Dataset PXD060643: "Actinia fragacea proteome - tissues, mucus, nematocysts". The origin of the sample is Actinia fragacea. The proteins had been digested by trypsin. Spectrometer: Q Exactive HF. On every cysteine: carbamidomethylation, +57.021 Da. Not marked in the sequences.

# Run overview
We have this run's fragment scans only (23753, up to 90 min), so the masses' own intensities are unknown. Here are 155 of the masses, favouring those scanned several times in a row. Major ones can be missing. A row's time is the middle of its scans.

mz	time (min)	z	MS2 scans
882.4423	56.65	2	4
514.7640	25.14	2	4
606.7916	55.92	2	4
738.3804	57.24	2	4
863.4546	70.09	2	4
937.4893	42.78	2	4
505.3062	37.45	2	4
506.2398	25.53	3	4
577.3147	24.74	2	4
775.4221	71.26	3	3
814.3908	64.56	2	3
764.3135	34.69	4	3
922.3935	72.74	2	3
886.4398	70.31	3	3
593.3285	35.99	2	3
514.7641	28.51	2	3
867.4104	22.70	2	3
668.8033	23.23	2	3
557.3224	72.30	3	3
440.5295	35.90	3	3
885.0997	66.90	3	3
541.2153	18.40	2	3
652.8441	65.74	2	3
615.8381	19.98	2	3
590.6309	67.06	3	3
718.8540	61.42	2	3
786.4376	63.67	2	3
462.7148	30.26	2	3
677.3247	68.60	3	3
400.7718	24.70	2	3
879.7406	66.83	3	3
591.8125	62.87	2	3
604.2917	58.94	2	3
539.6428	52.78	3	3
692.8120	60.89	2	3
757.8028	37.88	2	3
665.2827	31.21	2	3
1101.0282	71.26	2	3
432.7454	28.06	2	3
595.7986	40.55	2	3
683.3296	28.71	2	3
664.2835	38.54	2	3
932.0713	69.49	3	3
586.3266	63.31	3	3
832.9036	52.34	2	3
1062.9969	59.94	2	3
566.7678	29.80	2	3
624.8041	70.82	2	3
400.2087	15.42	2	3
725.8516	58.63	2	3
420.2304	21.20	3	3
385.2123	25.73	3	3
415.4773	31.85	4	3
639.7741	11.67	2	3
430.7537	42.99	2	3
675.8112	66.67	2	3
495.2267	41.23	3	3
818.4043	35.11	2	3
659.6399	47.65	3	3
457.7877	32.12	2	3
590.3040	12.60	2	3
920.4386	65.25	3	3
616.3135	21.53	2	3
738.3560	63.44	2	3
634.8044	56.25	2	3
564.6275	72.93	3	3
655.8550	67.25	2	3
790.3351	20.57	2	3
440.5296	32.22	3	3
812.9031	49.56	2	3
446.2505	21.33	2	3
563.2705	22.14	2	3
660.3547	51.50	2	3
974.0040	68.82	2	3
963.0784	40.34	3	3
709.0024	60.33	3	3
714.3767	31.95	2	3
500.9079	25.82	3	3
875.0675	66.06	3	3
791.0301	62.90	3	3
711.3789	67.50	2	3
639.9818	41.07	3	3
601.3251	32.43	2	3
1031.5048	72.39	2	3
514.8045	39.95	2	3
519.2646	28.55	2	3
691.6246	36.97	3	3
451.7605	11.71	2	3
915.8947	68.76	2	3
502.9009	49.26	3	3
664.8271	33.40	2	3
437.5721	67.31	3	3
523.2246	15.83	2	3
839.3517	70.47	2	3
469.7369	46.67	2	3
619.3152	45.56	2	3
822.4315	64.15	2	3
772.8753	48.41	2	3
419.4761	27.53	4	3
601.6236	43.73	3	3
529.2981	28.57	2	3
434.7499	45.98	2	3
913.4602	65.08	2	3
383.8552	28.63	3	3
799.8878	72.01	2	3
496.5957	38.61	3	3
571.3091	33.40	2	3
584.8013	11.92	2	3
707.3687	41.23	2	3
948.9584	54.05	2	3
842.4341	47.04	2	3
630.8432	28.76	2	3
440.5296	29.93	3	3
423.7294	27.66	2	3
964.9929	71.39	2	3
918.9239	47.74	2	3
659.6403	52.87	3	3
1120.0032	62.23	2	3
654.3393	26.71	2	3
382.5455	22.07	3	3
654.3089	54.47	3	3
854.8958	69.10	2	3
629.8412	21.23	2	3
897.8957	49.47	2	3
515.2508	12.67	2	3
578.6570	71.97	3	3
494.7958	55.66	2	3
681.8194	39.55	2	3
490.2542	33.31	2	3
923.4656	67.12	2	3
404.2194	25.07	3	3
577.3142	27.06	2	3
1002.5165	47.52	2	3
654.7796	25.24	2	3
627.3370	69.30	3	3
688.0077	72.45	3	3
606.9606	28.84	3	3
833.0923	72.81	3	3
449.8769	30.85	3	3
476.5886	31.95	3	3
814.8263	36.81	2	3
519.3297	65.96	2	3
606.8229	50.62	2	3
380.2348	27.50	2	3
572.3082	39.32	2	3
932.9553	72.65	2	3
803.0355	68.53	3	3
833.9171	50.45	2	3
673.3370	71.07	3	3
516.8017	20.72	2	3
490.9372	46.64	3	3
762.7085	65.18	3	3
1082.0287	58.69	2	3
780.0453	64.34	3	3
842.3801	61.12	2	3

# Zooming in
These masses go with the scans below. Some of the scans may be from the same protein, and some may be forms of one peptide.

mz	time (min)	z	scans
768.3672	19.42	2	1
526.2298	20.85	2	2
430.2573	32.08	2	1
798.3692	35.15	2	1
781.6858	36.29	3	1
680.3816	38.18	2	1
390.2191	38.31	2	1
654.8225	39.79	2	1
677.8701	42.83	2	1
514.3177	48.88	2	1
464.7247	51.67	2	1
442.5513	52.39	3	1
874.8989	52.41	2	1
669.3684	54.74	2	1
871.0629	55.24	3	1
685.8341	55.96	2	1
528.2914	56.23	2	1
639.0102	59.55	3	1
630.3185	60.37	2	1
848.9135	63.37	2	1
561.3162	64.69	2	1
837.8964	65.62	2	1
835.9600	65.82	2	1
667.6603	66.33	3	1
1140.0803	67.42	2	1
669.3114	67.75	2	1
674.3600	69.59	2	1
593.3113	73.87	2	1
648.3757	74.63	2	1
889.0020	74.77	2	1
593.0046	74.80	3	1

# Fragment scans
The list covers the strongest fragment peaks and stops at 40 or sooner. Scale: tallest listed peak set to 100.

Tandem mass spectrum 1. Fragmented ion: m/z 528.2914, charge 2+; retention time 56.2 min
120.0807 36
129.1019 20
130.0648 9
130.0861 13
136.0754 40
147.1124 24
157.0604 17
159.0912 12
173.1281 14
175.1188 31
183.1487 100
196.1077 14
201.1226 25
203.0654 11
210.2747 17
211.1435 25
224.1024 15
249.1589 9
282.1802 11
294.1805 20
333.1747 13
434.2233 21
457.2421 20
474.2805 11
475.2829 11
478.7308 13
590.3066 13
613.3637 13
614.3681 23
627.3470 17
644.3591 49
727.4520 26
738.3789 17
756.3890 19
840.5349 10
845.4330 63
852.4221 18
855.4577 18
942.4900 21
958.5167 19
Assignment: LSVEGIYFK
Posterior probability: 99%
Source protein: UBX domain-containing protein 6-like (LOC116292197, A0A6P8HRP5, Actinia tenebrosa)
Assignments: 136.0754 (imm Y) | 120.0807 (imm F) | 201.1226 (b2) | 147.1124 (y1) | 942.4900 (y8) | 129.1019 (y1-18) | 457.2421 (y3) | 294.1805 (y2) | 756.3890 (y6) | 855.4577 (y7) | 627.3470 (y5) | 738.3789 (y6-18) | 173.1281 (a2) | 130.0861 (y1-17) | 282.1802 (b3-18)

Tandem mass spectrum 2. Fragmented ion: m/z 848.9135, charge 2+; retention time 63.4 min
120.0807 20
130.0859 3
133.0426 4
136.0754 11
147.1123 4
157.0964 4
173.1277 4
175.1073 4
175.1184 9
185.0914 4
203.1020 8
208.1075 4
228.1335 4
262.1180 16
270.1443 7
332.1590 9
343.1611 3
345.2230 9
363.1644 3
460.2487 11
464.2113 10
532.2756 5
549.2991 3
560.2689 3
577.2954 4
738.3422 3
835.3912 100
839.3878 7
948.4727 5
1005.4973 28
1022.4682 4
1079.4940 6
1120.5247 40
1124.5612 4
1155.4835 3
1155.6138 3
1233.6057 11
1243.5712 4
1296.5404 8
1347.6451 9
Assignment: TTFNIDGIPYDDAVR
Posterior probability: 99%
Source protein: Uncharacterized protein LOC116290852 (LOC116290852, A0A6P8HMF0, Actinia tenebrosa)
Assignments: 835.3912 (y7) | 1120.5247 (y10) | 1005.4973 (y9) | 120.0807 (imm F) | 262.1180 (internal FN) | 1233.6057 (y11) | 136.0754 (imm Y) | 460.2487 (y4) | 464.2113 (b4) | 345.2230 (y3) | 1347.6451 (y12) | 332.1590 (b3-18) | 175.1184 (y1) | 203.1020 (b2) | 948.4727 (y8) | 577.2954 (b5) | 175.1073 (a2) | 228.1335 (internal NI) | 185.0914 (b2-18) | 343.1611 (internal NID) | 738.3422 (y6) | 549.2991 (a5) | 560.2689 (b5-17) | 363.1644 (internal TFN)

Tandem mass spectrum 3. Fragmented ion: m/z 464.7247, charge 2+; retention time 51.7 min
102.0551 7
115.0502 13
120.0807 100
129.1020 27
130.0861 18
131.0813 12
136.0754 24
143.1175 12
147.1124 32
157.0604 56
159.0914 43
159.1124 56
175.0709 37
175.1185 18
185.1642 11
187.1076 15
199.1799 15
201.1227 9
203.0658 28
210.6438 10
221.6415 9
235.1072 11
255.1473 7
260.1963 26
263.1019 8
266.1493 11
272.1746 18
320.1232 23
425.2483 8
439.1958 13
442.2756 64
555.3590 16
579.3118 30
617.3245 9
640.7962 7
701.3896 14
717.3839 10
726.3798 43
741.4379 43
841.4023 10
Assignment: SDFDGFLK
Posterior probability: 90%
Source protein: Thioredoxin (LOC116301290, A0A6P8IHD9, Actinia tenebrosa)
Assignments: 120.0807 (imm F) | 726.3798 (y6) | 175.0709 (a2) | 147.1124 (y1) | 579.3118 (y5) | 203.0658 (b2) | 129.1020 (y1-18) | 260.1963 (y2) | 320.1232 (internal FDG) | 130.0861 (y1-17) | 841.4023 (y7)

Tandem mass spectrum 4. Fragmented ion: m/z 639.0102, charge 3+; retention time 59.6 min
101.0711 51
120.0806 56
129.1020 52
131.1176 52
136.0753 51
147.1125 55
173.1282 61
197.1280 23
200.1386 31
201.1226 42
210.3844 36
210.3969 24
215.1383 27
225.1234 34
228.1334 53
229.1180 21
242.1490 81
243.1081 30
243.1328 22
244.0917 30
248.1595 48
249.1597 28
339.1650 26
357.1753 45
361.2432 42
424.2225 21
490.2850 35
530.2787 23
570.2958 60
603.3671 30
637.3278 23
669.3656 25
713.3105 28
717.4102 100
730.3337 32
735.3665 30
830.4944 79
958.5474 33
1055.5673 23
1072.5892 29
Assignment: LQDSTANLNQLNLELTK
Posterior probability: 99%
Source protein: Uncharacterized protein LOC116300603 (LOC116300603, A0A6P8ICM1, Actinia tenebrosa)
Assignments: 717.4102 (y6) | 242.1490 (b2) | 830.4944 (y7) | 147.1125 (y1) | 228.1334 (internal NL) | 129.1020 (y1-18) | 101.0711 (imm Q) | 248.1595 (y2) | 357.1753 (b3) | 361.2432 (y3) | 490.2850 (y4) | 225.1234 (b2-17) | 958.5474 (y8) | 730.3337 (b7) | 200.1386 (internal NL-28) | 244.0917 (internal QD) | 603.3671 (y5) | 243.1081 (internal NQ) | 1072.5892 (y9) | 713.3105 (b7-17) | 215.1383 (internal LT) | 339.1650 (b3-18) | 197.1280 (internal LT-18) | 1055.5673 (y9-17) | 243.1328 (internal LE)

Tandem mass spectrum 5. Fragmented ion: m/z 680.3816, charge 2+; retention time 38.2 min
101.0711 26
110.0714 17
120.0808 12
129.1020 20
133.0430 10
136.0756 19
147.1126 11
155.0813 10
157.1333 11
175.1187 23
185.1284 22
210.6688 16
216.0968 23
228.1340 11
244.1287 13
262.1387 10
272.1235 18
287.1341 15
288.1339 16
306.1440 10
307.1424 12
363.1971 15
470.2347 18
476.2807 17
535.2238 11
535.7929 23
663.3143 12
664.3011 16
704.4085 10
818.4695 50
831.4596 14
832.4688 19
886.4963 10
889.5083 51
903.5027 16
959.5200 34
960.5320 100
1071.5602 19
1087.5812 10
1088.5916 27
Assignment: LASQAAGTTLSAIR
Posterior probability: 90%
Source protein: HECT-type E3 ubiquitin transferase (LOC116295572, A0A6P8HSC6, Actinia tenebrosa)
Assignments: 960.5320 (y10) | 889.5083 (y9) | 818.4695 (y8) | 1088.5916 (y11) | 101.0711 (imm Q) | 535.7929 (y11-18(2+)) | 216.0968 (internal SQ) | 175.1187 (y1) | 185.1284 (b2) | 1071.5602 (y11-17) | 287.1341 (internal ASQ) | 157.1333 (a2)

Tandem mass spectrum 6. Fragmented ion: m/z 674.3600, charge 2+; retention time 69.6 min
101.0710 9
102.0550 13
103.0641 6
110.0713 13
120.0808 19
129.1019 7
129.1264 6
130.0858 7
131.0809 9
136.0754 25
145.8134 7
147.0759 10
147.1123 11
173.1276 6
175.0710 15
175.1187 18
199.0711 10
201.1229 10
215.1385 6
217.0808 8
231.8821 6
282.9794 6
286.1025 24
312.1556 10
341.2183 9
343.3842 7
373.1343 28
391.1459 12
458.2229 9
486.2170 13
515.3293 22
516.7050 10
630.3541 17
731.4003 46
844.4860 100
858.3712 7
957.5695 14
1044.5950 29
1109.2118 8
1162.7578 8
Assignment: SSESILTDILNR
Posterior probability: 99%
Source protein: VPS35 endosomal protein sorting factor-like isoform X1 (LOC116291162, A0A6P8HEJ2, Actinia tenebrosa)
Assignments: 844.4860 (y7) | 731.4003 (y6) | 1044.5950 (y9) | 373.1343 (b4-18) | 286.1025 (b3-18) | 515.3293 (y4) | 175.1187 (y1) | 630.3541 (y5) | 175.0710 (b2) | 957.5695 (y8) | 102.0550 (imm E) | 486.2170 (b5-18) | 391.1459 (b4) | 147.0759 (a2) | 199.0711 (internal SE-18) | 201.1229 (internal SI) | 341.2183 (internal ILN) | 217.0808 (internal SE) | 215.1385 (internal LT) | 173.1276 (internal SI-28)

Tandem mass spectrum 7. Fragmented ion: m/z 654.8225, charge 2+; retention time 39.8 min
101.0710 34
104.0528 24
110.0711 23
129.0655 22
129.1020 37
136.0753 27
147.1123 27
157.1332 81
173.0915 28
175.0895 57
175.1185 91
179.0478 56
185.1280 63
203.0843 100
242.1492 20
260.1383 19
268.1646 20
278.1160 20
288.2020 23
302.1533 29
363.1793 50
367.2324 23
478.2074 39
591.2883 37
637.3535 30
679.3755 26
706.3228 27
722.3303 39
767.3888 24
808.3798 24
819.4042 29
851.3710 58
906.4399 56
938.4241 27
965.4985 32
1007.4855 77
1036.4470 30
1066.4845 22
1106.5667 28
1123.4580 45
Assignment: MAVTSLTDEDVK
Posterior probability: 99%
Source protein: DNA replication licensing factor MCM2 (LOC116307557, A0A6P8J2B7, Actinia tenebrosa)
Assignments: 203.0843 (b2) | 1007.4855 (y9) | 175.0895 (a2) | 906.4399 (y8) | 129.1020 (y1-18) | 302.1533 (b3) | 706.3228 (y6) | 147.1123 (y1) | 104.0528 (imm M)

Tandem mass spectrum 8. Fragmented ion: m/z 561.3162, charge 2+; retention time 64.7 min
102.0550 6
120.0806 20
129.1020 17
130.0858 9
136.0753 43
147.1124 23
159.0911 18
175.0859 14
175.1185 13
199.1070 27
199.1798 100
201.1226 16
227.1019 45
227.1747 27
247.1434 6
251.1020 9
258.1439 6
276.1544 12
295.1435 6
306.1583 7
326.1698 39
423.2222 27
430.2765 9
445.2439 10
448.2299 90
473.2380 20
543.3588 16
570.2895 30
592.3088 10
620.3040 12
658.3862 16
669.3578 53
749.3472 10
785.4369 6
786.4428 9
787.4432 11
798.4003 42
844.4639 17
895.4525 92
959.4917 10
Assignment: ILPEVFFEK
Posterior probability: 99%
Source protein: Deoxynucleoside triphosphate triphosphohydrolase SAMHD1-like (LOC116299487, A0A6P8I7M4, Actinia tenebrosa)
Assignments: 199.1798 (a2) | 895.4525 (y7) | 448.2299 (y7(2+)) | 669.3578 (y5) | 227.1019 (internal PE) | 798.4003 (y6) | 326.1698 (internal PEV) | 570.2895 (y4) | 423.2222 (y3) | 227.1747 (b2) | 199.1070 (internal PE-28) | 147.1124 (y1) | 120.0806 (imm F) | 473.2380 (internal PEVF) | 129.1020 (y1-18) | 276.1544 (y2) | 620.3040 (internal PEVFF) | 749.3472 (internal PEVFFE) | 130.0858 (y1-17) | 295.1435 (internal FF) | 247.1434 (internal VF) | 258.1439 (y2-18) | 102.0550 (imm E)
Further peaks fit a co-eluting peptide: YDWDLLAAR (2+), giving 175.1185 (y1) | 430.2765 (y4) | 543.3588 (y5) | 658.3862 (y6) | 844.4639 (y7) | 959.4917 (y8)

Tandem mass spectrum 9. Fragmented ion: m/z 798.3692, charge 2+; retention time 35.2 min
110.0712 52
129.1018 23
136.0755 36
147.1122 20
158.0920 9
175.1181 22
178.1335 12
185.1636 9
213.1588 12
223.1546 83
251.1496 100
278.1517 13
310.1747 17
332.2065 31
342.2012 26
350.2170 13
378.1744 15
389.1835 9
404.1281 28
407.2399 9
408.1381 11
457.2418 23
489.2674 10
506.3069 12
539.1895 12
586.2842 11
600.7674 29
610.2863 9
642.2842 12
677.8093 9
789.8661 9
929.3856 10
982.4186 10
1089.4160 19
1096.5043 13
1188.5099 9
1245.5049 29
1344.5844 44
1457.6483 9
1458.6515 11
Assignment: HLVGVCYTEEEMK with an M+1 precursor
Posterior probability: 99%
Source protein: Cytochrome c1, heme protein, mitochondrial (LOC116293115, A0A6P8HN16, Actinia tenebrosa)
Assignments: 251.1496 (b2) | 223.1546 (a2) | 110.0712 (imm H) | 1344.5844 (y11) | 136.0755 (imm Y) | 332.2065 (b3-18) | 1245.5049 (y10) | 129.1018 (y1-18) | 147.1122 (y1) | 1089.4160 (y8) | 278.1517 (y2) | 350.2170 (b3) | 506.3069 (b5) | 213.1588 (internal LV) | 1458.6515 (y12+i) | 929.3856 (y7) | 185.1636 (internal LV-28) | 407.2399 (b4) | 389.1835 (y3-18) | 1457.6483 (y12)

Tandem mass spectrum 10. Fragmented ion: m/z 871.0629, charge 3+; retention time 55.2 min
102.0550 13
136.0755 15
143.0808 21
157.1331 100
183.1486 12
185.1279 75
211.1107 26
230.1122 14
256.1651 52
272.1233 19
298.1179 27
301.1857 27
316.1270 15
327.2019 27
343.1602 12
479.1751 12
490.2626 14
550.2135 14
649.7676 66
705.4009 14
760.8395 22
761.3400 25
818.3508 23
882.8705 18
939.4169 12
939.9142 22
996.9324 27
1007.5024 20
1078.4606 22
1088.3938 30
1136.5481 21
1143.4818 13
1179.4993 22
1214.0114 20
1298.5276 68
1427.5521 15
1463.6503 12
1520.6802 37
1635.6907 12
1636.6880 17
Assignment: AIAAEYDIEDGPDDEGNMFTRPGK
Posterior probability: 99%
Source protein: Cytochrome c1, heme protein, mitochondrial (LOC116293115, A0A6P8HN16, Actinia tenebrosa)
Assignments: 157.1331 (a2) | 185.1279 (b2) | 256.1651 (b3) | 1520.6802 (y14) | 327.2019 (b4) | 996.9324 (y18(2+)) | 301.1857 (y3) | 761.3400 (y14(2+)+i) | 818.3508 (y15(2+)) | 760.8395 (y14(2+)) | 939.9142 (y17(2+)+i) | 1078.4606 (y19(2+)) | 143.0808 (internal AA) | 1136.5481 (y10) | 1007.5024 (y9) | 1214.0114 (y22(2+)) | 272.1233 (internal AAE) | 882.8705 (y16(2+)) | 1636.6880 (y15+i) | 136.0755 (imm Y) | 705.4009 (y6) | 102.0550 (imm E) | 1463.6503 (y13) | 939.4169 (y17(2+)) | 1635.6907 (y15) | 479.1751 (internal AEYD)

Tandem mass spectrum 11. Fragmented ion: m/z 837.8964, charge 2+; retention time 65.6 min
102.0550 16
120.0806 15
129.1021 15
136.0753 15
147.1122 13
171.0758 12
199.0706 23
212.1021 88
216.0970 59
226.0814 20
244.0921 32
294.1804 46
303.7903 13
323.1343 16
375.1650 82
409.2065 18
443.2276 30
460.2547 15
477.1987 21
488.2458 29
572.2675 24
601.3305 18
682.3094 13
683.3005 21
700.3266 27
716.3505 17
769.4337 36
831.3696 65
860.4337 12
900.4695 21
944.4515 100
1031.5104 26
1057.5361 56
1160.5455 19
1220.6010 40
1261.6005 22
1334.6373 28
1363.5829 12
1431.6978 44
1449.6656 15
Assignment: NEPNYILMQYDFK
Posterior probability: 99%
Source protein: Metalloendopeptidase (LOC116297205, A0A6P8HXZ8, Actinia tenebrosa)
Assignments: 944.4515 (y7) | 212.1021 (internal PN) | 375.1650 (internal PNY) | 831.3696 (y6) | 216.0970 (a2) | 1057.5361 (y8) | 294.1804 (y2) | 1431.6978 (y11) | 1220.6010 (y9) | 244.0921 (b2) | 488.2458 (internal PNYI) | 1334.6373 (y10) | 700.3266 (y5) | 572.2675 (y4) | 683.3005 (y5-17) | 226.0814 (b2-18) | 601.3305 (internal PNYIL) | 409.2065 (y3) | 716.3505 (y11(2+)) | 323.1343 (b3-18) | 102.0550 (imm E) | 120.0806 (imm F) | 136.0753 (imm Y) | 129.1021 (y1-18) | 147.1122 (y1) | 1363.5829 (b11-18)

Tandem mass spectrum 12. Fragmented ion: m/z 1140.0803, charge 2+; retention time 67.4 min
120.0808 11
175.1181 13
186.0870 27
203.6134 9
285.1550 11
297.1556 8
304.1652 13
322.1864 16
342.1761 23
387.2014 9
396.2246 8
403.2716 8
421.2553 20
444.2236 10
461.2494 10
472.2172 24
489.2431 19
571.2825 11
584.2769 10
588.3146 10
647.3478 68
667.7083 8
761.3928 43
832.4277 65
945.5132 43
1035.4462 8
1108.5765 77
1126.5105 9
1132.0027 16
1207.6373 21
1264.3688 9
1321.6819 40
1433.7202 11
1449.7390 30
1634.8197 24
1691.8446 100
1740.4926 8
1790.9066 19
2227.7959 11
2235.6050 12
Assignment: ANVGFVGGQQNVYIANPEVFR
Posterior probability: 99%
Source protein: Metalloendopeptidase (LOC116297205, A0A6P8HXZ8, Actinia tenebrosa)
Assignments: 1691.8446 (y15) | 1108.5765 (y9) | 647.3478 (y5) | 832.4277 (y7) | 945.5132 (y8) | 761.3928 (y6) | 1321.6819 (y11) | 1449.7390 (y12) | 186.0870 (b2) | 472.2172 (b5-17) | 1634.8197 (y14) | 342.1761 (b4) | 1207.6373 (y10) | 421.2553 (y3) | 1790.9066 (y16) | 489.2431 (b5) | 322.1864 (y2) | 175.1181 (y1) | 304.1652 (internal VGF) | 285.1550 (b3) | 571.2825 (b6-17) | 120.0808 (imm F) | 461.2494 (a5) | 588.3146 (b6) | 396.2246 (internal IANP)

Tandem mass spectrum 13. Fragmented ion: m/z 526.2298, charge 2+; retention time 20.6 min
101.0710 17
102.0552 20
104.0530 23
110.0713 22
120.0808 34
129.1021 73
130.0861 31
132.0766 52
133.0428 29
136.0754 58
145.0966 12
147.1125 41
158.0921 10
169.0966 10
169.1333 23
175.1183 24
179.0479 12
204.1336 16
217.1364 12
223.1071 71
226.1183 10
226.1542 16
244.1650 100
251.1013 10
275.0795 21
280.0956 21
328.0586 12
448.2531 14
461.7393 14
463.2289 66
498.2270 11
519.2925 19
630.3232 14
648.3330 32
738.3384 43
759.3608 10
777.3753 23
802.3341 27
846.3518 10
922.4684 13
Assignment: NCEEAGFPK
Posterior probability: 99%
Source protein: VPS35 endosomal protein sorting factor-like isoform X1 (LOC116291162, A0A6P8HEJ2, Actinia tenebrosa)
Assignments: 244.1650 (y2) | 129.1021 (y1-18) | 147.1125 (y1) | 120.0808 (imm F) | 648.3330 (y6) | 130.0861 (y1-17) | 133.0428 (imm C(cam)) | 777.3753 (y7) | 275.0795 (b2) | 102.0552 (imm E) | 519.2925 (y5) | 226.1542 (y2-18) | 448.2531 (y4) | 630.3232 (y6-18) | 759.3608 (y7-18)

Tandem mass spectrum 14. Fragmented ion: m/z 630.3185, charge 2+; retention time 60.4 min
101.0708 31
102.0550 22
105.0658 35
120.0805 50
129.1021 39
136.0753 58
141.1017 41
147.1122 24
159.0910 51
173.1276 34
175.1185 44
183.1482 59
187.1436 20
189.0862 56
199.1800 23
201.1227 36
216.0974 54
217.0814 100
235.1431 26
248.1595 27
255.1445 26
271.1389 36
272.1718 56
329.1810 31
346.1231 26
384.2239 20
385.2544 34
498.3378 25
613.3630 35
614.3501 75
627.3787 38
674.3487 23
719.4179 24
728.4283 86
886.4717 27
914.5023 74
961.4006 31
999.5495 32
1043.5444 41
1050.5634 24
Assignment: SEEWTEILPR
Posterior probability: 99%
Source protein: Allantoate amidinohydrolase (LOC116290429, A0A6P8HCI4, Actinia tenebrosa)
Assignments: 217.0814 (b2) | 728.4283 (y6) | 914.5023 (y7) | 272.1718 (y2) | 189.0862 (a2) | 159.0910 (imm W) | 175.1185 (y1) | 1043.5444 (y8) | 627.3787 (y5) | 385.2544 (y3) | 346.1231 (b3) | 255.1445 (y2-17) | 498.3378 (y4) | 102.0550 (imm E)

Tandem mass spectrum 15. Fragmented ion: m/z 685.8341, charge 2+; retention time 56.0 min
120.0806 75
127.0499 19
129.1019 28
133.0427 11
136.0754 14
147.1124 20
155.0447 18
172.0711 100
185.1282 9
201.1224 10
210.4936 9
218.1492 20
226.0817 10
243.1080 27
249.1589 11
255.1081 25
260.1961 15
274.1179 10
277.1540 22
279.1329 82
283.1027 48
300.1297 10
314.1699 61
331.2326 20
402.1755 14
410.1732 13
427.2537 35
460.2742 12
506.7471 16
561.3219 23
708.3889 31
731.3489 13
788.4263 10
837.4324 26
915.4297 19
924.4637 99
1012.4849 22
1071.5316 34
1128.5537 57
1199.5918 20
Assignment: GNAGFSEFTELAK
Posterior probability: 99%
Source protein: VPS35 endosomal protein sorting factor-like isoform X1 (LOC116291162, A0A6P8HEJ2, Actinia tenebrosa)
Assignments: 172.0711 (b2) | 924.4637 (y8) | 120.0806 (imm F) | 314.1699 (internal ELA) | 1128.5537 (y10) | 283.1027 (b4-17) | 1071.5316 (y9) | 708.3889 (y6) | 129.1019 (y1-18) | 243.1080 (b3) | 837.4324 (y7) | 561.3219 (y5) | 147.1124 (y1) | 218.1492 (y2) | 331.2326 (y3) | 1199.5918 (y11) | 155.0447 (b2-17) | 460.2742 (y4) | 300.1297 (b4) | 201.1224 (y2-17) | 226.0817 (b3-17) | 185.1282 (internal LA)

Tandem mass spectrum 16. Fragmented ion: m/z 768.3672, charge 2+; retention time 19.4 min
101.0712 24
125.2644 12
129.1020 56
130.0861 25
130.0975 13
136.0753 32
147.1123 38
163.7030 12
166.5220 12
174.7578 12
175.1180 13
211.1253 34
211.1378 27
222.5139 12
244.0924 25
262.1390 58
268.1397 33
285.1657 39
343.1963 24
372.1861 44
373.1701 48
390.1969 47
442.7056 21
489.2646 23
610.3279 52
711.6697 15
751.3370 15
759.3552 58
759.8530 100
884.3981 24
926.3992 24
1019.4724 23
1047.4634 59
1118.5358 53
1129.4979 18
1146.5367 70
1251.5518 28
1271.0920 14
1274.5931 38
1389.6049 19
Assignment: QRPIDNCYVQDK
Posterior probability: 99%
Source protein: Uncharacterized protein LOC116300603 (LOC116300603, A0A6P8ICM1, Actinia tenebrosa)
Assignments: 759.8530 (prec-17(2+)) | 1146.5367 (b9) | 1047.4634 (b8) | 262.1390 (y2) | 759.3552 (prec-18(2+)) | 129.1020 (y1-18) | 1118.5358 (a9) | 610.3279 (b5) | 373.1701 (y3-17) | 390.1969 (y3) | 372.1861 (y3-18) | 285.1657 (b2) | 1274.5931 (b10) | 147.1123 (y1) | 268.1397 (b2-17) | 136.0753 (imm Y) | 1251.5518 (y10) | 130.0861 (y1-17) | 244.0924 (internal QD) | 926.3992 (y7) | 884.3981 (b7) | 101.0712 (a1) | 489.2646 (y4) | 1019.4724 (a8) | 442.7056 (b7(2+)) | 1389.6049 (b11) | 1129.4979 (b9-17)

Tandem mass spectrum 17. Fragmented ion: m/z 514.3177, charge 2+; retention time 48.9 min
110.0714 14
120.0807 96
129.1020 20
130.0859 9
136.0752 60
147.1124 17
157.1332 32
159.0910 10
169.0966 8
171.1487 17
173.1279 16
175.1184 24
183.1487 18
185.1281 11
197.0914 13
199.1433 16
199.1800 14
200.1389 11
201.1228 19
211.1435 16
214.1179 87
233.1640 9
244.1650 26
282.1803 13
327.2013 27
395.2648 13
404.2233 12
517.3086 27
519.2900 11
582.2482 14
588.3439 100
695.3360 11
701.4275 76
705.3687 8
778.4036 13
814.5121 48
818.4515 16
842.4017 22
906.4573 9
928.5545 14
Assignment: VNLLALQTR
Posterior probability: 99%
Source protein: VPS35 endosomal protein sorting factor-like isoform X1 (LOC116291162, A0A6P8HEJ2, Actinia tenebrosa)
Assignments: 588.3439 (y5) | 214.1179 (b2) | 701.4275 (y6) | 814.5121 (y7) | 157.1332 (internal LA-28) | 327.2013 (b3) | 517.3086 (y4) | 175.1184 (y1) | 928.5545 (y8) | 197.0914 (b2-17) | 404.2233 (y3) | 185.1281 (internal LA)

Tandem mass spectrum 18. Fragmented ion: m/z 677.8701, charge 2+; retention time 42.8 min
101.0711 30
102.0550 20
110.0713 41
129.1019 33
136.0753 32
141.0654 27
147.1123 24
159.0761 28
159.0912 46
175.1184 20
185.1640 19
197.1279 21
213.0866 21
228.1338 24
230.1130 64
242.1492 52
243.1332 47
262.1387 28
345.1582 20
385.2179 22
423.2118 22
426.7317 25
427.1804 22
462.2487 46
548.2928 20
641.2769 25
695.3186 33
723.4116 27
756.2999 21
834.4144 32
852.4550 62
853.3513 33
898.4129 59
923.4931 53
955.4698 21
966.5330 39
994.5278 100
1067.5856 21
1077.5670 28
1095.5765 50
Assignment: LDRPIQEAATQI
Posterior probability: 99%
Source protein: Uncharacterized protein LOC116300603 (LOC116300603, A0A6P8ICM1, Actinia tenebrosa)
Assignments: 994.5278 (b9) | 852.4550 (b7) | 923.4931 (b8) | 242.1492 (y2-18) | 1095.5765 (b10) | 243.1332 (y2-17) | 462.2487 (b8(2+)) | 966.5330 (a9) | 101.0711 (imm Q) | 1077.5670 (b10-18) | 723.4116 (b6) | 426.7317 (b7(2+)) | 385.2179 (b3) | 1067.5856 (a10) | 102.0550 (imm E) | 548.2928 (b10(2+))

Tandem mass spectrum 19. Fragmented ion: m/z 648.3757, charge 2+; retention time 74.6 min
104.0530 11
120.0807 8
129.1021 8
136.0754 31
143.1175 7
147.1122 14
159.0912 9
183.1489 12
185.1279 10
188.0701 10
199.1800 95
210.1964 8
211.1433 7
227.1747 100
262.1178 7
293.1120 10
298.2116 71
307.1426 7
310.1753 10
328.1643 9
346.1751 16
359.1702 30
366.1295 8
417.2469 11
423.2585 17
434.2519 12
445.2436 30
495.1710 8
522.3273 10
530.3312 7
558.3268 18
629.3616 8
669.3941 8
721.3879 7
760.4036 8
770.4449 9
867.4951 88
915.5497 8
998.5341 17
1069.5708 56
Assignment: ILAMPTFVLYK
Posterior probability: 99%
Source protein: Thioredoxin (LOC116301290, A0A6P8IHD9, Actinia tenebrosa)
Assignments: 227.1747 (b2) | 199.1800 (a2) | 867.4951 (y7) | 298.2116 (b3) | 1069.5708 (y9) | 136.0754 (imm Y) | 445.2436 (internal PTFV) | 558.3268 (internal PTFVL) | 998.5341 (y8) | 423.2585 (y3) | 346.1751 (internal PTF) | 147.1122 (y1) | 434.2519 (y7(2+)) | 104.0530 (imm M) | 522.3273 (y4) | 310.1753 (y2) | 185.1279 (internal LA) | 328.1643 (internal PTF-18) | 770.4449 (y6) | 669.3941 (y5) | 120.0807 (imm F) | 129.1021 (y1-18) | 721.3879 (internal PTFVLY)

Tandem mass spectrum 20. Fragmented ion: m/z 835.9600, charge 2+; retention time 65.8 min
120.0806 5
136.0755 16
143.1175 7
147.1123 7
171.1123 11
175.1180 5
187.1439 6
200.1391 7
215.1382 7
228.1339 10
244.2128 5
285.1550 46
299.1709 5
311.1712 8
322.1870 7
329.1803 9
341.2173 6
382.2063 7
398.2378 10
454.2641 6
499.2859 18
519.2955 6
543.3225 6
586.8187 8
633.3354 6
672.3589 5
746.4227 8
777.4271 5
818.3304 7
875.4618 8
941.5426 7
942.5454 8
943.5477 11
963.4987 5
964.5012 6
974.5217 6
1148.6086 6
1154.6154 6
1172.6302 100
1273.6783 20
Assignment: AVNLTPTVELNGLAMK
Posterior probability: 99%
Source protein: Double-stranded RNA-binding protein Staufen homolog 2-like (LOC116286494, A0A6P8GZE2, Actinia tenebrosa)
Assignments: 1172.6302 (y11) | 285.1550 (b3) | 1273.6783 (y12) | 499.2859 (b5) | 171.1123 (b2) | 228.1339 (internal NL) | 398.2378 (b4) | 329.1803 (internal NLT) | 875.4618 (y8) | 311.1712 (internal NLT-18) | 746.4227 (y7) | 586.8187 (y11(2+)) | 143.1175 (a2) | 200.1391 (internal NL-28) | 215.1382 (internal LT) | 147.1123 (y1) | 187.1439 (internal LT-28) | 1154.6154 (y11-18) | 974.5217 (y9) | 519.2955 (y5) | 633.3354 (y6)

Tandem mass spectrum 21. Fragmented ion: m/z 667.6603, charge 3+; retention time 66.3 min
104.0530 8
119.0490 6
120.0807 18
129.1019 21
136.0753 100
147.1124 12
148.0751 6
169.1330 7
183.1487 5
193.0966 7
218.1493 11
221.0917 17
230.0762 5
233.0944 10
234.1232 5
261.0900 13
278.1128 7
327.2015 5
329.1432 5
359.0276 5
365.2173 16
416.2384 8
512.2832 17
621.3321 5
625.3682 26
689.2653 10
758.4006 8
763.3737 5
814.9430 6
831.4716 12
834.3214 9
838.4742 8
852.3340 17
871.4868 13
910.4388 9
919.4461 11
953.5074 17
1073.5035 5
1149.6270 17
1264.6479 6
Assignment: YGGTDDKDPVDNVLFFAK
Posterior probability: 99%
Source protein: Deoxynucleoside triphosphate triphosphohydrolase SAMHD1-like (LOC116299487, A0A6P8I7M4, Actinia tenebrosa)
Assignments: 136.0753 (imm Y) | 625.3682 (y5) | 129.1019 (y1-18) | 120.0807 (imm F) | 852.3340 (b8) | 512.2832 (y4) | 1149.6270 (y10) | 221.0917 (b2) | 953.5074 (y8) | 365.2173 (y3) | 147.1124 (y1) | 919.4461 (y17(2+)) | 218.1493 (y2) | 834.3214 (b8-18) | 910.4388 (y17-18(2+)) | 838.4742 (y7) | 278.1128 (b3) | 193.0966 (a2) | 1264.6479 (y11) | 329.1432 (internal VDN) | 230.0762 (internal DN) | 327.2015 (internal NVL)

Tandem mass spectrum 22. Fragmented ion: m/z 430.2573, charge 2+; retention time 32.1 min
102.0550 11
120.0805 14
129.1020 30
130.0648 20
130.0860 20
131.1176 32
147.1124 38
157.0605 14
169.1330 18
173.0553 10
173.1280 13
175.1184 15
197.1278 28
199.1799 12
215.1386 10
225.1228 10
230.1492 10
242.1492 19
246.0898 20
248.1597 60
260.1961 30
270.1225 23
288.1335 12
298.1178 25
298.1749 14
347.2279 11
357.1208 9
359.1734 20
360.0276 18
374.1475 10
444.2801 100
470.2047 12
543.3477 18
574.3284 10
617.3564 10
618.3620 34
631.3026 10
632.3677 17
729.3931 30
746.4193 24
Assignment: LQNMIIK
Posterior probability: 99%
Source protein: Uncharacterized protein LOC116300603 (LOC116300603, A0A6P8ICM1, Actinia tenebrosa)
Assignments: 147.1124 (y1) | 618.3620 (y5) | 260.1961 (y2) | 129.1020 (y1-18) | 729.3931 (y6-17) | 746.4193 (y6) | 359.1734 (internal NMI) | 130.0860 (y1-17) | 242.1492 (b2) | 470.2047 (b4-17) | 374.1475 (internal QNM) | 225.1228 (b2-17)

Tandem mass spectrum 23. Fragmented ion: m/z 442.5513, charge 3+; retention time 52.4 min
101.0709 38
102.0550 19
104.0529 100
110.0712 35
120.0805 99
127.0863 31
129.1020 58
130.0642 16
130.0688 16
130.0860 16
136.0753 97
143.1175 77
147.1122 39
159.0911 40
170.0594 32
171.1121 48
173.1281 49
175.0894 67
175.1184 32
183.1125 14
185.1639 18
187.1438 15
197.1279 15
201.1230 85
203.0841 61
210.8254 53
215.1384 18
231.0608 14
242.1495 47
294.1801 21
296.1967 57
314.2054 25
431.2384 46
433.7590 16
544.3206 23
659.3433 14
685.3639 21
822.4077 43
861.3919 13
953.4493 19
Assignment: MAVAMYDIHFK
Posterior probability: 99%
Source protein: Transmembrane 9 superfamily member (LOC116304645, A0A6P8IVY4, Actinia tenebrosa)
Assignments: 104.0529 (imm M) | 120.0805 (imm F) | 136.0753 (imm Y) | 143.1175 (internal AV-28) | 175.0894 (a2) | 203.0841 (b2) | 129.1020 (y1-18) | 171.1121 (internal AV) | 242.1495 (internal AVA) | 431.2384 (y3) | 822.4077 (y6) | 147.1122 (y1) | 110.0712 (imm H) | 544.3206 (y4) | 294.1801 (y2) | 953.4493 (y7) | 130.0860 (y1-17) | 659.3433 (y5)

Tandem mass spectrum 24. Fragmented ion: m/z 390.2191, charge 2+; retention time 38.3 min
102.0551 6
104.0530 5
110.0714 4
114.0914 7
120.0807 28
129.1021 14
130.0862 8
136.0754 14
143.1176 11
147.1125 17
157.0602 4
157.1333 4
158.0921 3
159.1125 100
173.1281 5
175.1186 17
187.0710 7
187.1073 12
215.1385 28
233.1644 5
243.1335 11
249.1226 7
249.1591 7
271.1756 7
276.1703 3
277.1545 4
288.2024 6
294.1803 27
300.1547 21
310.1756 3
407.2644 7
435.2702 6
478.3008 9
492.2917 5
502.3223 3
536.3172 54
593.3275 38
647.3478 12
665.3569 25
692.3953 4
Assignment: SVDALFK
Posterior probability: 99%
Source protein: dCMP deaminase (LOC116299601, A0A6P8IAD1, Actinia tenebrosa)
Assignments: 159.1125 (a2) | 593.3275 (y5) | 120.0807 (imm F) | 294.1803 (y2) | 300.1547 (internal DAL) | 147.1125 (y1) | 129.1021 (y1-18) | 187.1073 (b2) | 478.3008 (y4) | 130.0862 (y1-17) | 187.0710 (internal DA) | 407.2644 (y3) | 692.3953 (y6) | 277.1545 (y2-17) | 276.1703 (y2-18)

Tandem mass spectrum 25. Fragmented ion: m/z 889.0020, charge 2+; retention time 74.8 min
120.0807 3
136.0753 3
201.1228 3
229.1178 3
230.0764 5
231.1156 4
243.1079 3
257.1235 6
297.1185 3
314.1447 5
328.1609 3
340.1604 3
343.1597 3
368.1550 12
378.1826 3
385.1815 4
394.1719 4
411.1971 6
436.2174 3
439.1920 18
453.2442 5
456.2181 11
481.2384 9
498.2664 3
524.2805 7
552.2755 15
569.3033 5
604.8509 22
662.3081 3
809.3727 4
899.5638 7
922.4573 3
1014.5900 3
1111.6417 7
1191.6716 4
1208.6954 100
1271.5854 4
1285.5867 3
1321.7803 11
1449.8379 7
Assignment: AANAGALPPDLSLINLAR
Posterior probability: 90%
Source protein: Cytochrome c1, heme protein, mitochondrial (LOC116293115, A0A6P8HN16, Actinia tenebrosa)
Assignments: 1208.6954 (y11) | 604.8509 (y11(2+)) | 439.1920 (b6-17) | 552.2755 (b7-17) | 368.1550 (b5-17) | 456.2181 (b6) | 1321.7803 (y12) | 1111.6417 (y10) | 899.5638 (y8) | 1449.8379 (y14) | 257.1235 (b3) | 314.1447 (internal ANAG) | 569.3033 (b7) | 385.1815 (b5) | 1191.6716 (y11-17) | 1014.5900 (y9) | 328.1609 (b4) | 201.1228 (internal LS) | 243.1079 (internal NAG)
Further peaks fit a co-eluting peptide: DLNYSDFLFTEQER (2+), giving 229.1178 (b2) | 343.1597 (b3) | 662.3081 (y5) | 809.3727 (y6) | 922.4573 (y7) | 1271.5854 (y10)

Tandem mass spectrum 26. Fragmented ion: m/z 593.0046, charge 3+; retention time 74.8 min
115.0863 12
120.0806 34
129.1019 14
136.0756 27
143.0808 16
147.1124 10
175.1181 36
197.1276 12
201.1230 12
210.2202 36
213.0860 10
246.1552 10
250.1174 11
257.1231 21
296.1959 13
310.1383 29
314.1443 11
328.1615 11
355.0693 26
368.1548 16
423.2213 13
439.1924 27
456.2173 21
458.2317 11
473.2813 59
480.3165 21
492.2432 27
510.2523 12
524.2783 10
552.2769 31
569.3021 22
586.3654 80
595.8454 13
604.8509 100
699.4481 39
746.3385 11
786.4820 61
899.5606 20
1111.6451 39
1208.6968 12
The same neutral mass as scan 25, in a different charge state and at about the same time. The peaks in common include scan 25's b3, b4, b6, b7, y8, y10, y11 and y11(2+).
Assignment: AANAGALPPDLSLINLAR
Posterior probability: 99%
Source protein: Cytochrome c1, heme protein, mitochondrial (LOC116293115, A0A6P8HN16, Actinia tenebrosa)
Assignments: 604.8509 (y11(2+)) | 586.3654 (y5) | 786.4820 (y7) | 473.2813 (y4) | 699.4481 (y6) | 1111.6451 (y10) | 175.1181 (y1) | 552.2769 (b7-17) | 310.1383 (internal PPD) | 439.1924 (b6-17) | 569.3021 (b7) | 456.2173 (b6) | 257.1231 (b3) | 899.5606 (y8) | 143.0808 (b2) | 368.1548 (b5-17) | 595.8454 (y11-18(2+)) | 423.2213 (internal LPPD) | 510.2523 (internal PPDLS) | 1208.6968 (y11) | 115.0863 (a2) | 201.1230 (internal LS) | 314.1443 (internal ANAG) | 328.1615 (b4) | 213.0860 (internal PD) | 246.1552 (y2)

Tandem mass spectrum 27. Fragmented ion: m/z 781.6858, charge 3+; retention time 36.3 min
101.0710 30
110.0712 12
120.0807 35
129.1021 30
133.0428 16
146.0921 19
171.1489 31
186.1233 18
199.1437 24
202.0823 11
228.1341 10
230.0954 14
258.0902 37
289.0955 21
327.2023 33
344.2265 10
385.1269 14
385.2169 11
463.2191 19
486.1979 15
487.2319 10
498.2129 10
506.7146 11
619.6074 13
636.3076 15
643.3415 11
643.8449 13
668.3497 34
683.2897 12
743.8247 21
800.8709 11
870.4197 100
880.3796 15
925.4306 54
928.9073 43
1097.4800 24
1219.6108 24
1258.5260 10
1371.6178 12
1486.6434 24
Assignment: no reliable match

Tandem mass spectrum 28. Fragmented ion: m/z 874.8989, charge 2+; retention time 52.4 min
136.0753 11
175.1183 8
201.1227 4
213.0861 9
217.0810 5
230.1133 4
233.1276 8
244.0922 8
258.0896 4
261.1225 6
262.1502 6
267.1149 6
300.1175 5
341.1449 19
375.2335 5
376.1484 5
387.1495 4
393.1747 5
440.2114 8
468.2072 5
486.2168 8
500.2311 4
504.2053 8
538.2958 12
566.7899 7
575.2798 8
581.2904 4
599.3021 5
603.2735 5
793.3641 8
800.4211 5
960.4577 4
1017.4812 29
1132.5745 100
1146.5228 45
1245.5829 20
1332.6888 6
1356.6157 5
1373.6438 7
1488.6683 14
Assignment: YPDQVEGCYVYLSR
Posterior probability: 99%
Source protein: dCMP deaminase (LOC116299601, A0A6P8IAD1, Actinia tenebrosa)
Assignments: 1146.5228 (y9) | 1017.4812 (y8) | 1245.5829 (y10) | 341.1449 (internal PDQ) | 1488.6683 (y12) | 538.2958 (y4) | 136.0753 (imm Y) | 213.0861 (internal PD) | 575.2798 (a5) | 793.3641 (y13(2+)) | 233.1276 (a2) | 504.2053 (b4) | 440.2114 (internal PDQV) | 175.1183 (y1) | 244.0922 (internal DQ) | 1373.6438 (y11) | 262.1502 (y2) | 261.1225 (b2) | 375.2335 (y3) | 800.4211 (y6) | 1356.6157 (y11-17) | 376.1484 (b3) | 603.2735 (b5) | 201.1227 (internal LS) | 960.4577 (y7) | 500.2311 (y8-18(2+))

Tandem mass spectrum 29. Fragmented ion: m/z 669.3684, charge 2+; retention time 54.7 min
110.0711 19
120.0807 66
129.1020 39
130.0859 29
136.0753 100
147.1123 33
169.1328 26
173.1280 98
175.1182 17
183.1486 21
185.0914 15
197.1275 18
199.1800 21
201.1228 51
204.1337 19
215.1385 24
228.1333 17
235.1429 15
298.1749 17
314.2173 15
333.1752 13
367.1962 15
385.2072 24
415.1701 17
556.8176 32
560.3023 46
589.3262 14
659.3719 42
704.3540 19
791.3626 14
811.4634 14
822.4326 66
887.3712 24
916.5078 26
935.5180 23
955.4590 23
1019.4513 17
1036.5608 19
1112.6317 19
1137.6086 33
Assignment: SITTLYVGGLEGK
Posterior probability: 99%
Source protein: Pre-mRNA-splicing factor RBM22 (LOC116296755, A0A6P8I6M4, Actinia tenebrosa)
Assignments: 136.0753 (imm Y) | 173.1280 (a2) | 822.4326 (y8) | 201.1228 (b2) | 560.3023 (y6) | 659.3719 (y7) | 129.1020 (y1-18) | 147.1123 (y1) | 1137.6086 (y11) | 130.0859 (y1-17) | 215.1385 (internal IT) | 385.2072 (b4-18) | 935.5180 (y9) | 204.1337 (y2) | 1036.5608 (y10) | 197.1275 (internal IT-18) | 228.1333 (internal GGL) | 333.1752 (y3)

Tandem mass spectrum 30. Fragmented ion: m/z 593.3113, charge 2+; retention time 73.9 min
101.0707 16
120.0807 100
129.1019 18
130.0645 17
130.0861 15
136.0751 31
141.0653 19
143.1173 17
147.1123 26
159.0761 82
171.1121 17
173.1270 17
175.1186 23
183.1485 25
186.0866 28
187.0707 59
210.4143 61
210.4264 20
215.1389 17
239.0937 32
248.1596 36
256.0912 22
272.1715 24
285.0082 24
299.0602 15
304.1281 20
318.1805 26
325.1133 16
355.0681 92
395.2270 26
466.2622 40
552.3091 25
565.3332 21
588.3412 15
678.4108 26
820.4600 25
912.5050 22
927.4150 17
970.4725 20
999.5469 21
Assignment: DASSFLVAFTK
Posterior probability: 99%
Source protein: Serine hydrolase-like protein (LOC116306932, A0A6P8J0D5, Actinia tenebrosa)
Assignments: 120.0807 (imm F) | 159.0761 (a2) | 187.0707 (b2) | 466.2622 (y4) | 248.1596 (y2) | 678.4108 (y6) | 395.2270 (y3) | 147.1123 (y1) | 318.1805 (internal VAF) | 256.0912 (b3-18) | 565.3332 (y5) | 999.5469 (y9) | 129.1019 (y1-18) | 171.1121 (internal VA) | 143.1173 (internal VA-28) | 130.0861 (y1-17)

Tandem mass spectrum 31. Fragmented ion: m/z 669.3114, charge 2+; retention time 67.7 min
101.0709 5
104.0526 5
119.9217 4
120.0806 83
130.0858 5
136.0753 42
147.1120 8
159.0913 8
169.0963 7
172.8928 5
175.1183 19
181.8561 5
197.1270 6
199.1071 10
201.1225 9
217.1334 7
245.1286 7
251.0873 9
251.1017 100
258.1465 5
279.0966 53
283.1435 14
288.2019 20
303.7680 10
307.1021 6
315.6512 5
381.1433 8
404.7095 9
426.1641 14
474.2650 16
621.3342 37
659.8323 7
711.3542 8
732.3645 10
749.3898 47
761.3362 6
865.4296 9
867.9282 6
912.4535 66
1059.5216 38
Assignment: DYFYQFGELR
Posterior probability: 99%
Source protein: Pre-mRNA-splicing factor RBM22 (LOC116296755, A0A6P8I6M4, Actinia tenebrosa)
Assignments: 251.1017 (a2) | 120.0806 (imm F) | 912.4535 (y7) | 279.0966 (b2) | 749.3898 (y6) | 136.0753 (imm Y) | 1059.5216 (y8) | 621.3342 (y5) | 288.2019 (y2) | 175.1183 (y1) | 474.2650 (y4) | 426.1641 (b3) | 732.3645 (y6-17) | 101.0709 (imm Q)

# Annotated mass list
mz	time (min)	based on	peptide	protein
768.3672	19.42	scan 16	QRPIDNCYVQDK	Uncharacterized protein LOC116300603 (A0A6P8ICM1)
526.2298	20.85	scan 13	NCEEAGFPK	VPS35 endosomal protein sorting factor-like isoform X1 (A0A6P8HEJ2)
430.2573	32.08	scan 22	LQNMIIK	Uncharacterized protein LOC116300603 (A0A6P8ICM1)
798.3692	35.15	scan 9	HLVGVCYTEEEMK with an M+1 precursor	Cytochrome c1, heme protein, mitochondrial (A0A6P8HN16)
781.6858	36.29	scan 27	unassigned	-
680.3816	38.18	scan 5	LASQAAGTTLSAIR	HECT-type E3 ubiquitin transferase (A0A6P8HSC6)
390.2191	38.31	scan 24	SVDALFK	dCMP deaminase (A0A6P8IAD1)
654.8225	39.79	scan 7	MAVTSLTDEDVK	DNA replication licensing factor MCM2 (A0A6P8J2B7)
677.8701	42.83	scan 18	LDRPIQEAATQI	Uncharacterized protein LOC116300603 (A0A6P8ICM1)
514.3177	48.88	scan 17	VNLLALQTR	VPS35 endosomal protein sorting factor-like isoform X1 (A0A6P8HEJ2)
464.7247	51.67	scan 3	SDFDGFLK	Thioredoxin (A0A6P8IHD9)
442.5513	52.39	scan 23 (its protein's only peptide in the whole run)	MAVAMYDIHFK	Transmembrane 9 superfamily member (A0A6P8IVY4) (rests on one peptide)
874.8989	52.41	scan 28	YPDQVEGCYVYLSR	dCMP deaminase (A0A6P8IAD1)
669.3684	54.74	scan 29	SITTLYVGGLEGK	Pre-mRNA-splicing factor RBM22 (A0A6P8I6M4)
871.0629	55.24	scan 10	AIAAEYDIEDGPDDEGNMFTRPGK	Cytochrome c1, heme protein, mitochondrial (A0A6P8HN16)
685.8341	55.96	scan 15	GNAGFSEFTELAK	VPS35 endosomal protein sorting factor-like isoform X1 (A0A6P8HEJ2)
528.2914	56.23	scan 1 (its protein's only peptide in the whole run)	LSVEGIYFK	UBX domain-containing protein 6-like (A0A6P8HRP5) (rests on one peptide)
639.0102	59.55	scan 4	LQDSTANLNQLNLELTK	Uncharacterized protein LOC116300603 (A0A6P8ICM1)
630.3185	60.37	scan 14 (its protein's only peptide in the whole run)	SEEWTEILPR	Allantoate amidinohydrolase (A0A6P8HCI4) (rests on one peptide)
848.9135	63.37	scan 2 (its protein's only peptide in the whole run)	TTFNIDGIPYDDAVR	Uncharacterized protein LOC116290852 (A0A6P8HMF0) (rests on one peptide)
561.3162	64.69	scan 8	ILPEVFFEK	Deoxynucleoside triphosphate triphosphohydrolase SAMHD1-like (A0A6P8I7M4)
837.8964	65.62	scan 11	NEPNYILMQYDFK	Metalloendopeptidase (A0A6P8HXZ8)
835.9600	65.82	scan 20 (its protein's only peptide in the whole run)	AVNLTPTVELNGLAMK	Double-stranded RNA-binding protein Staufen homolog 2-like (A0A6P8GZE2) (rests on one peptide)
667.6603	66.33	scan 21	YGGTDDKDPVDNVLFFAK	Deoxynucleoside triphosphate triphosphohydrolase SAMHD1-like (A0A6P8I7M4)
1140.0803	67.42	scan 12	ANVGFVGGQQNVYIANPEVFR	Metalloendopeptidase (A0A6P8HXZ8)
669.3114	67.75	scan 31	DYFYQFGELR	Pre-mRNA-splicing factor RBM22 (A0A6P8I6M4)
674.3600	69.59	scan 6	SSESILTDILNR	VPS35 endosomal protein sorting factor-like isoform X1 (A0A6P8HEJ2)
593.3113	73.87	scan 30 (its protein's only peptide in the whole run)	DASSFLVAFTK	Serine hydrolase-like protein (A0A6P8J0D5) (rests on one peptide)
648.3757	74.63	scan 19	ILAMPTFVLYK	Thioredoxin (A0A6P8IHD9)
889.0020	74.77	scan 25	AANAGALPPDLSLINLAR	Cytochrome c1, heme protein, mitochondrial (A0A6P8HN16)
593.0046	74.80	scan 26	AANAGALPPDLSLINLAR	Cytochrome c1, heme protein, mitochondrial (A0A6P8HN16)

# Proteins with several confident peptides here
- Scans 3 and 19: 2 peptides of Thioredoxin (LOC116301290, A0A6P8IHD9, Actinia tenebrosa). These scans cover residues 8-15 and 71-81 of its 105 residues.
- Scans 4, 16, 18 and 22: 4 peptides of Uncharacterized protein LOC116300603 (LOC116300603, A0A6P8ICM1, Actinia tenebrosa). These scans cover residues 196-212, 222-233, 273-279 and 282-293 of its 293 residues.
- Scans 6, 13, 15 and 17: 4 peptides of VPS35 endosomal protein sorting factor-like isoform X1 (LOC116291162, A0A6P8HEJ2, Actinia tenebrosa). These scans cover residues 417-428, 464-472, 689-697 and 953-965 of its 973 residues.
- Scans 8 and 21: 2 peptides of Deoxynucleoside triphosphate triphosphohydrolase SAMHD1-like (LOC116299487, A0A6P8I7M4, Actinia tenebrosa). These scans cover residues 176-193 and 210-218 of its 260 residues.
- Scans 9, 10, 25 and 26: 3 peptides of Cytochrome c1, heme protein, mitochondrial (LOC116293115, A0A6P8HN16, Actinia tenebrosa). These scans cover residues 115-151 and 168-185 of its 308 residues.
- Scans 11 and 12: 2 peptides of Metalloendopeptidase (LOC116297205, A0A6P8HXZ8, Actinia tenebrosa). These scans cover residues 80-92 and 98-118 of its 235 residues.
- Scans 24 and 28: 2 peptides of dCMP deaminase (LOC116299601, A0A6P8IAD1, Actinia tenebrosa). These scans cover residues 86-99 and 134-140 of its 411 residues.
- Scans 29 and 31: 2 peptides of Pre-mRNA-splicing factor RBM22 (LOC116296755, A0A6P8I6M4, Actinia tenebrosa). These scans cover residues 230-242 and 250-259 of its 476 residues.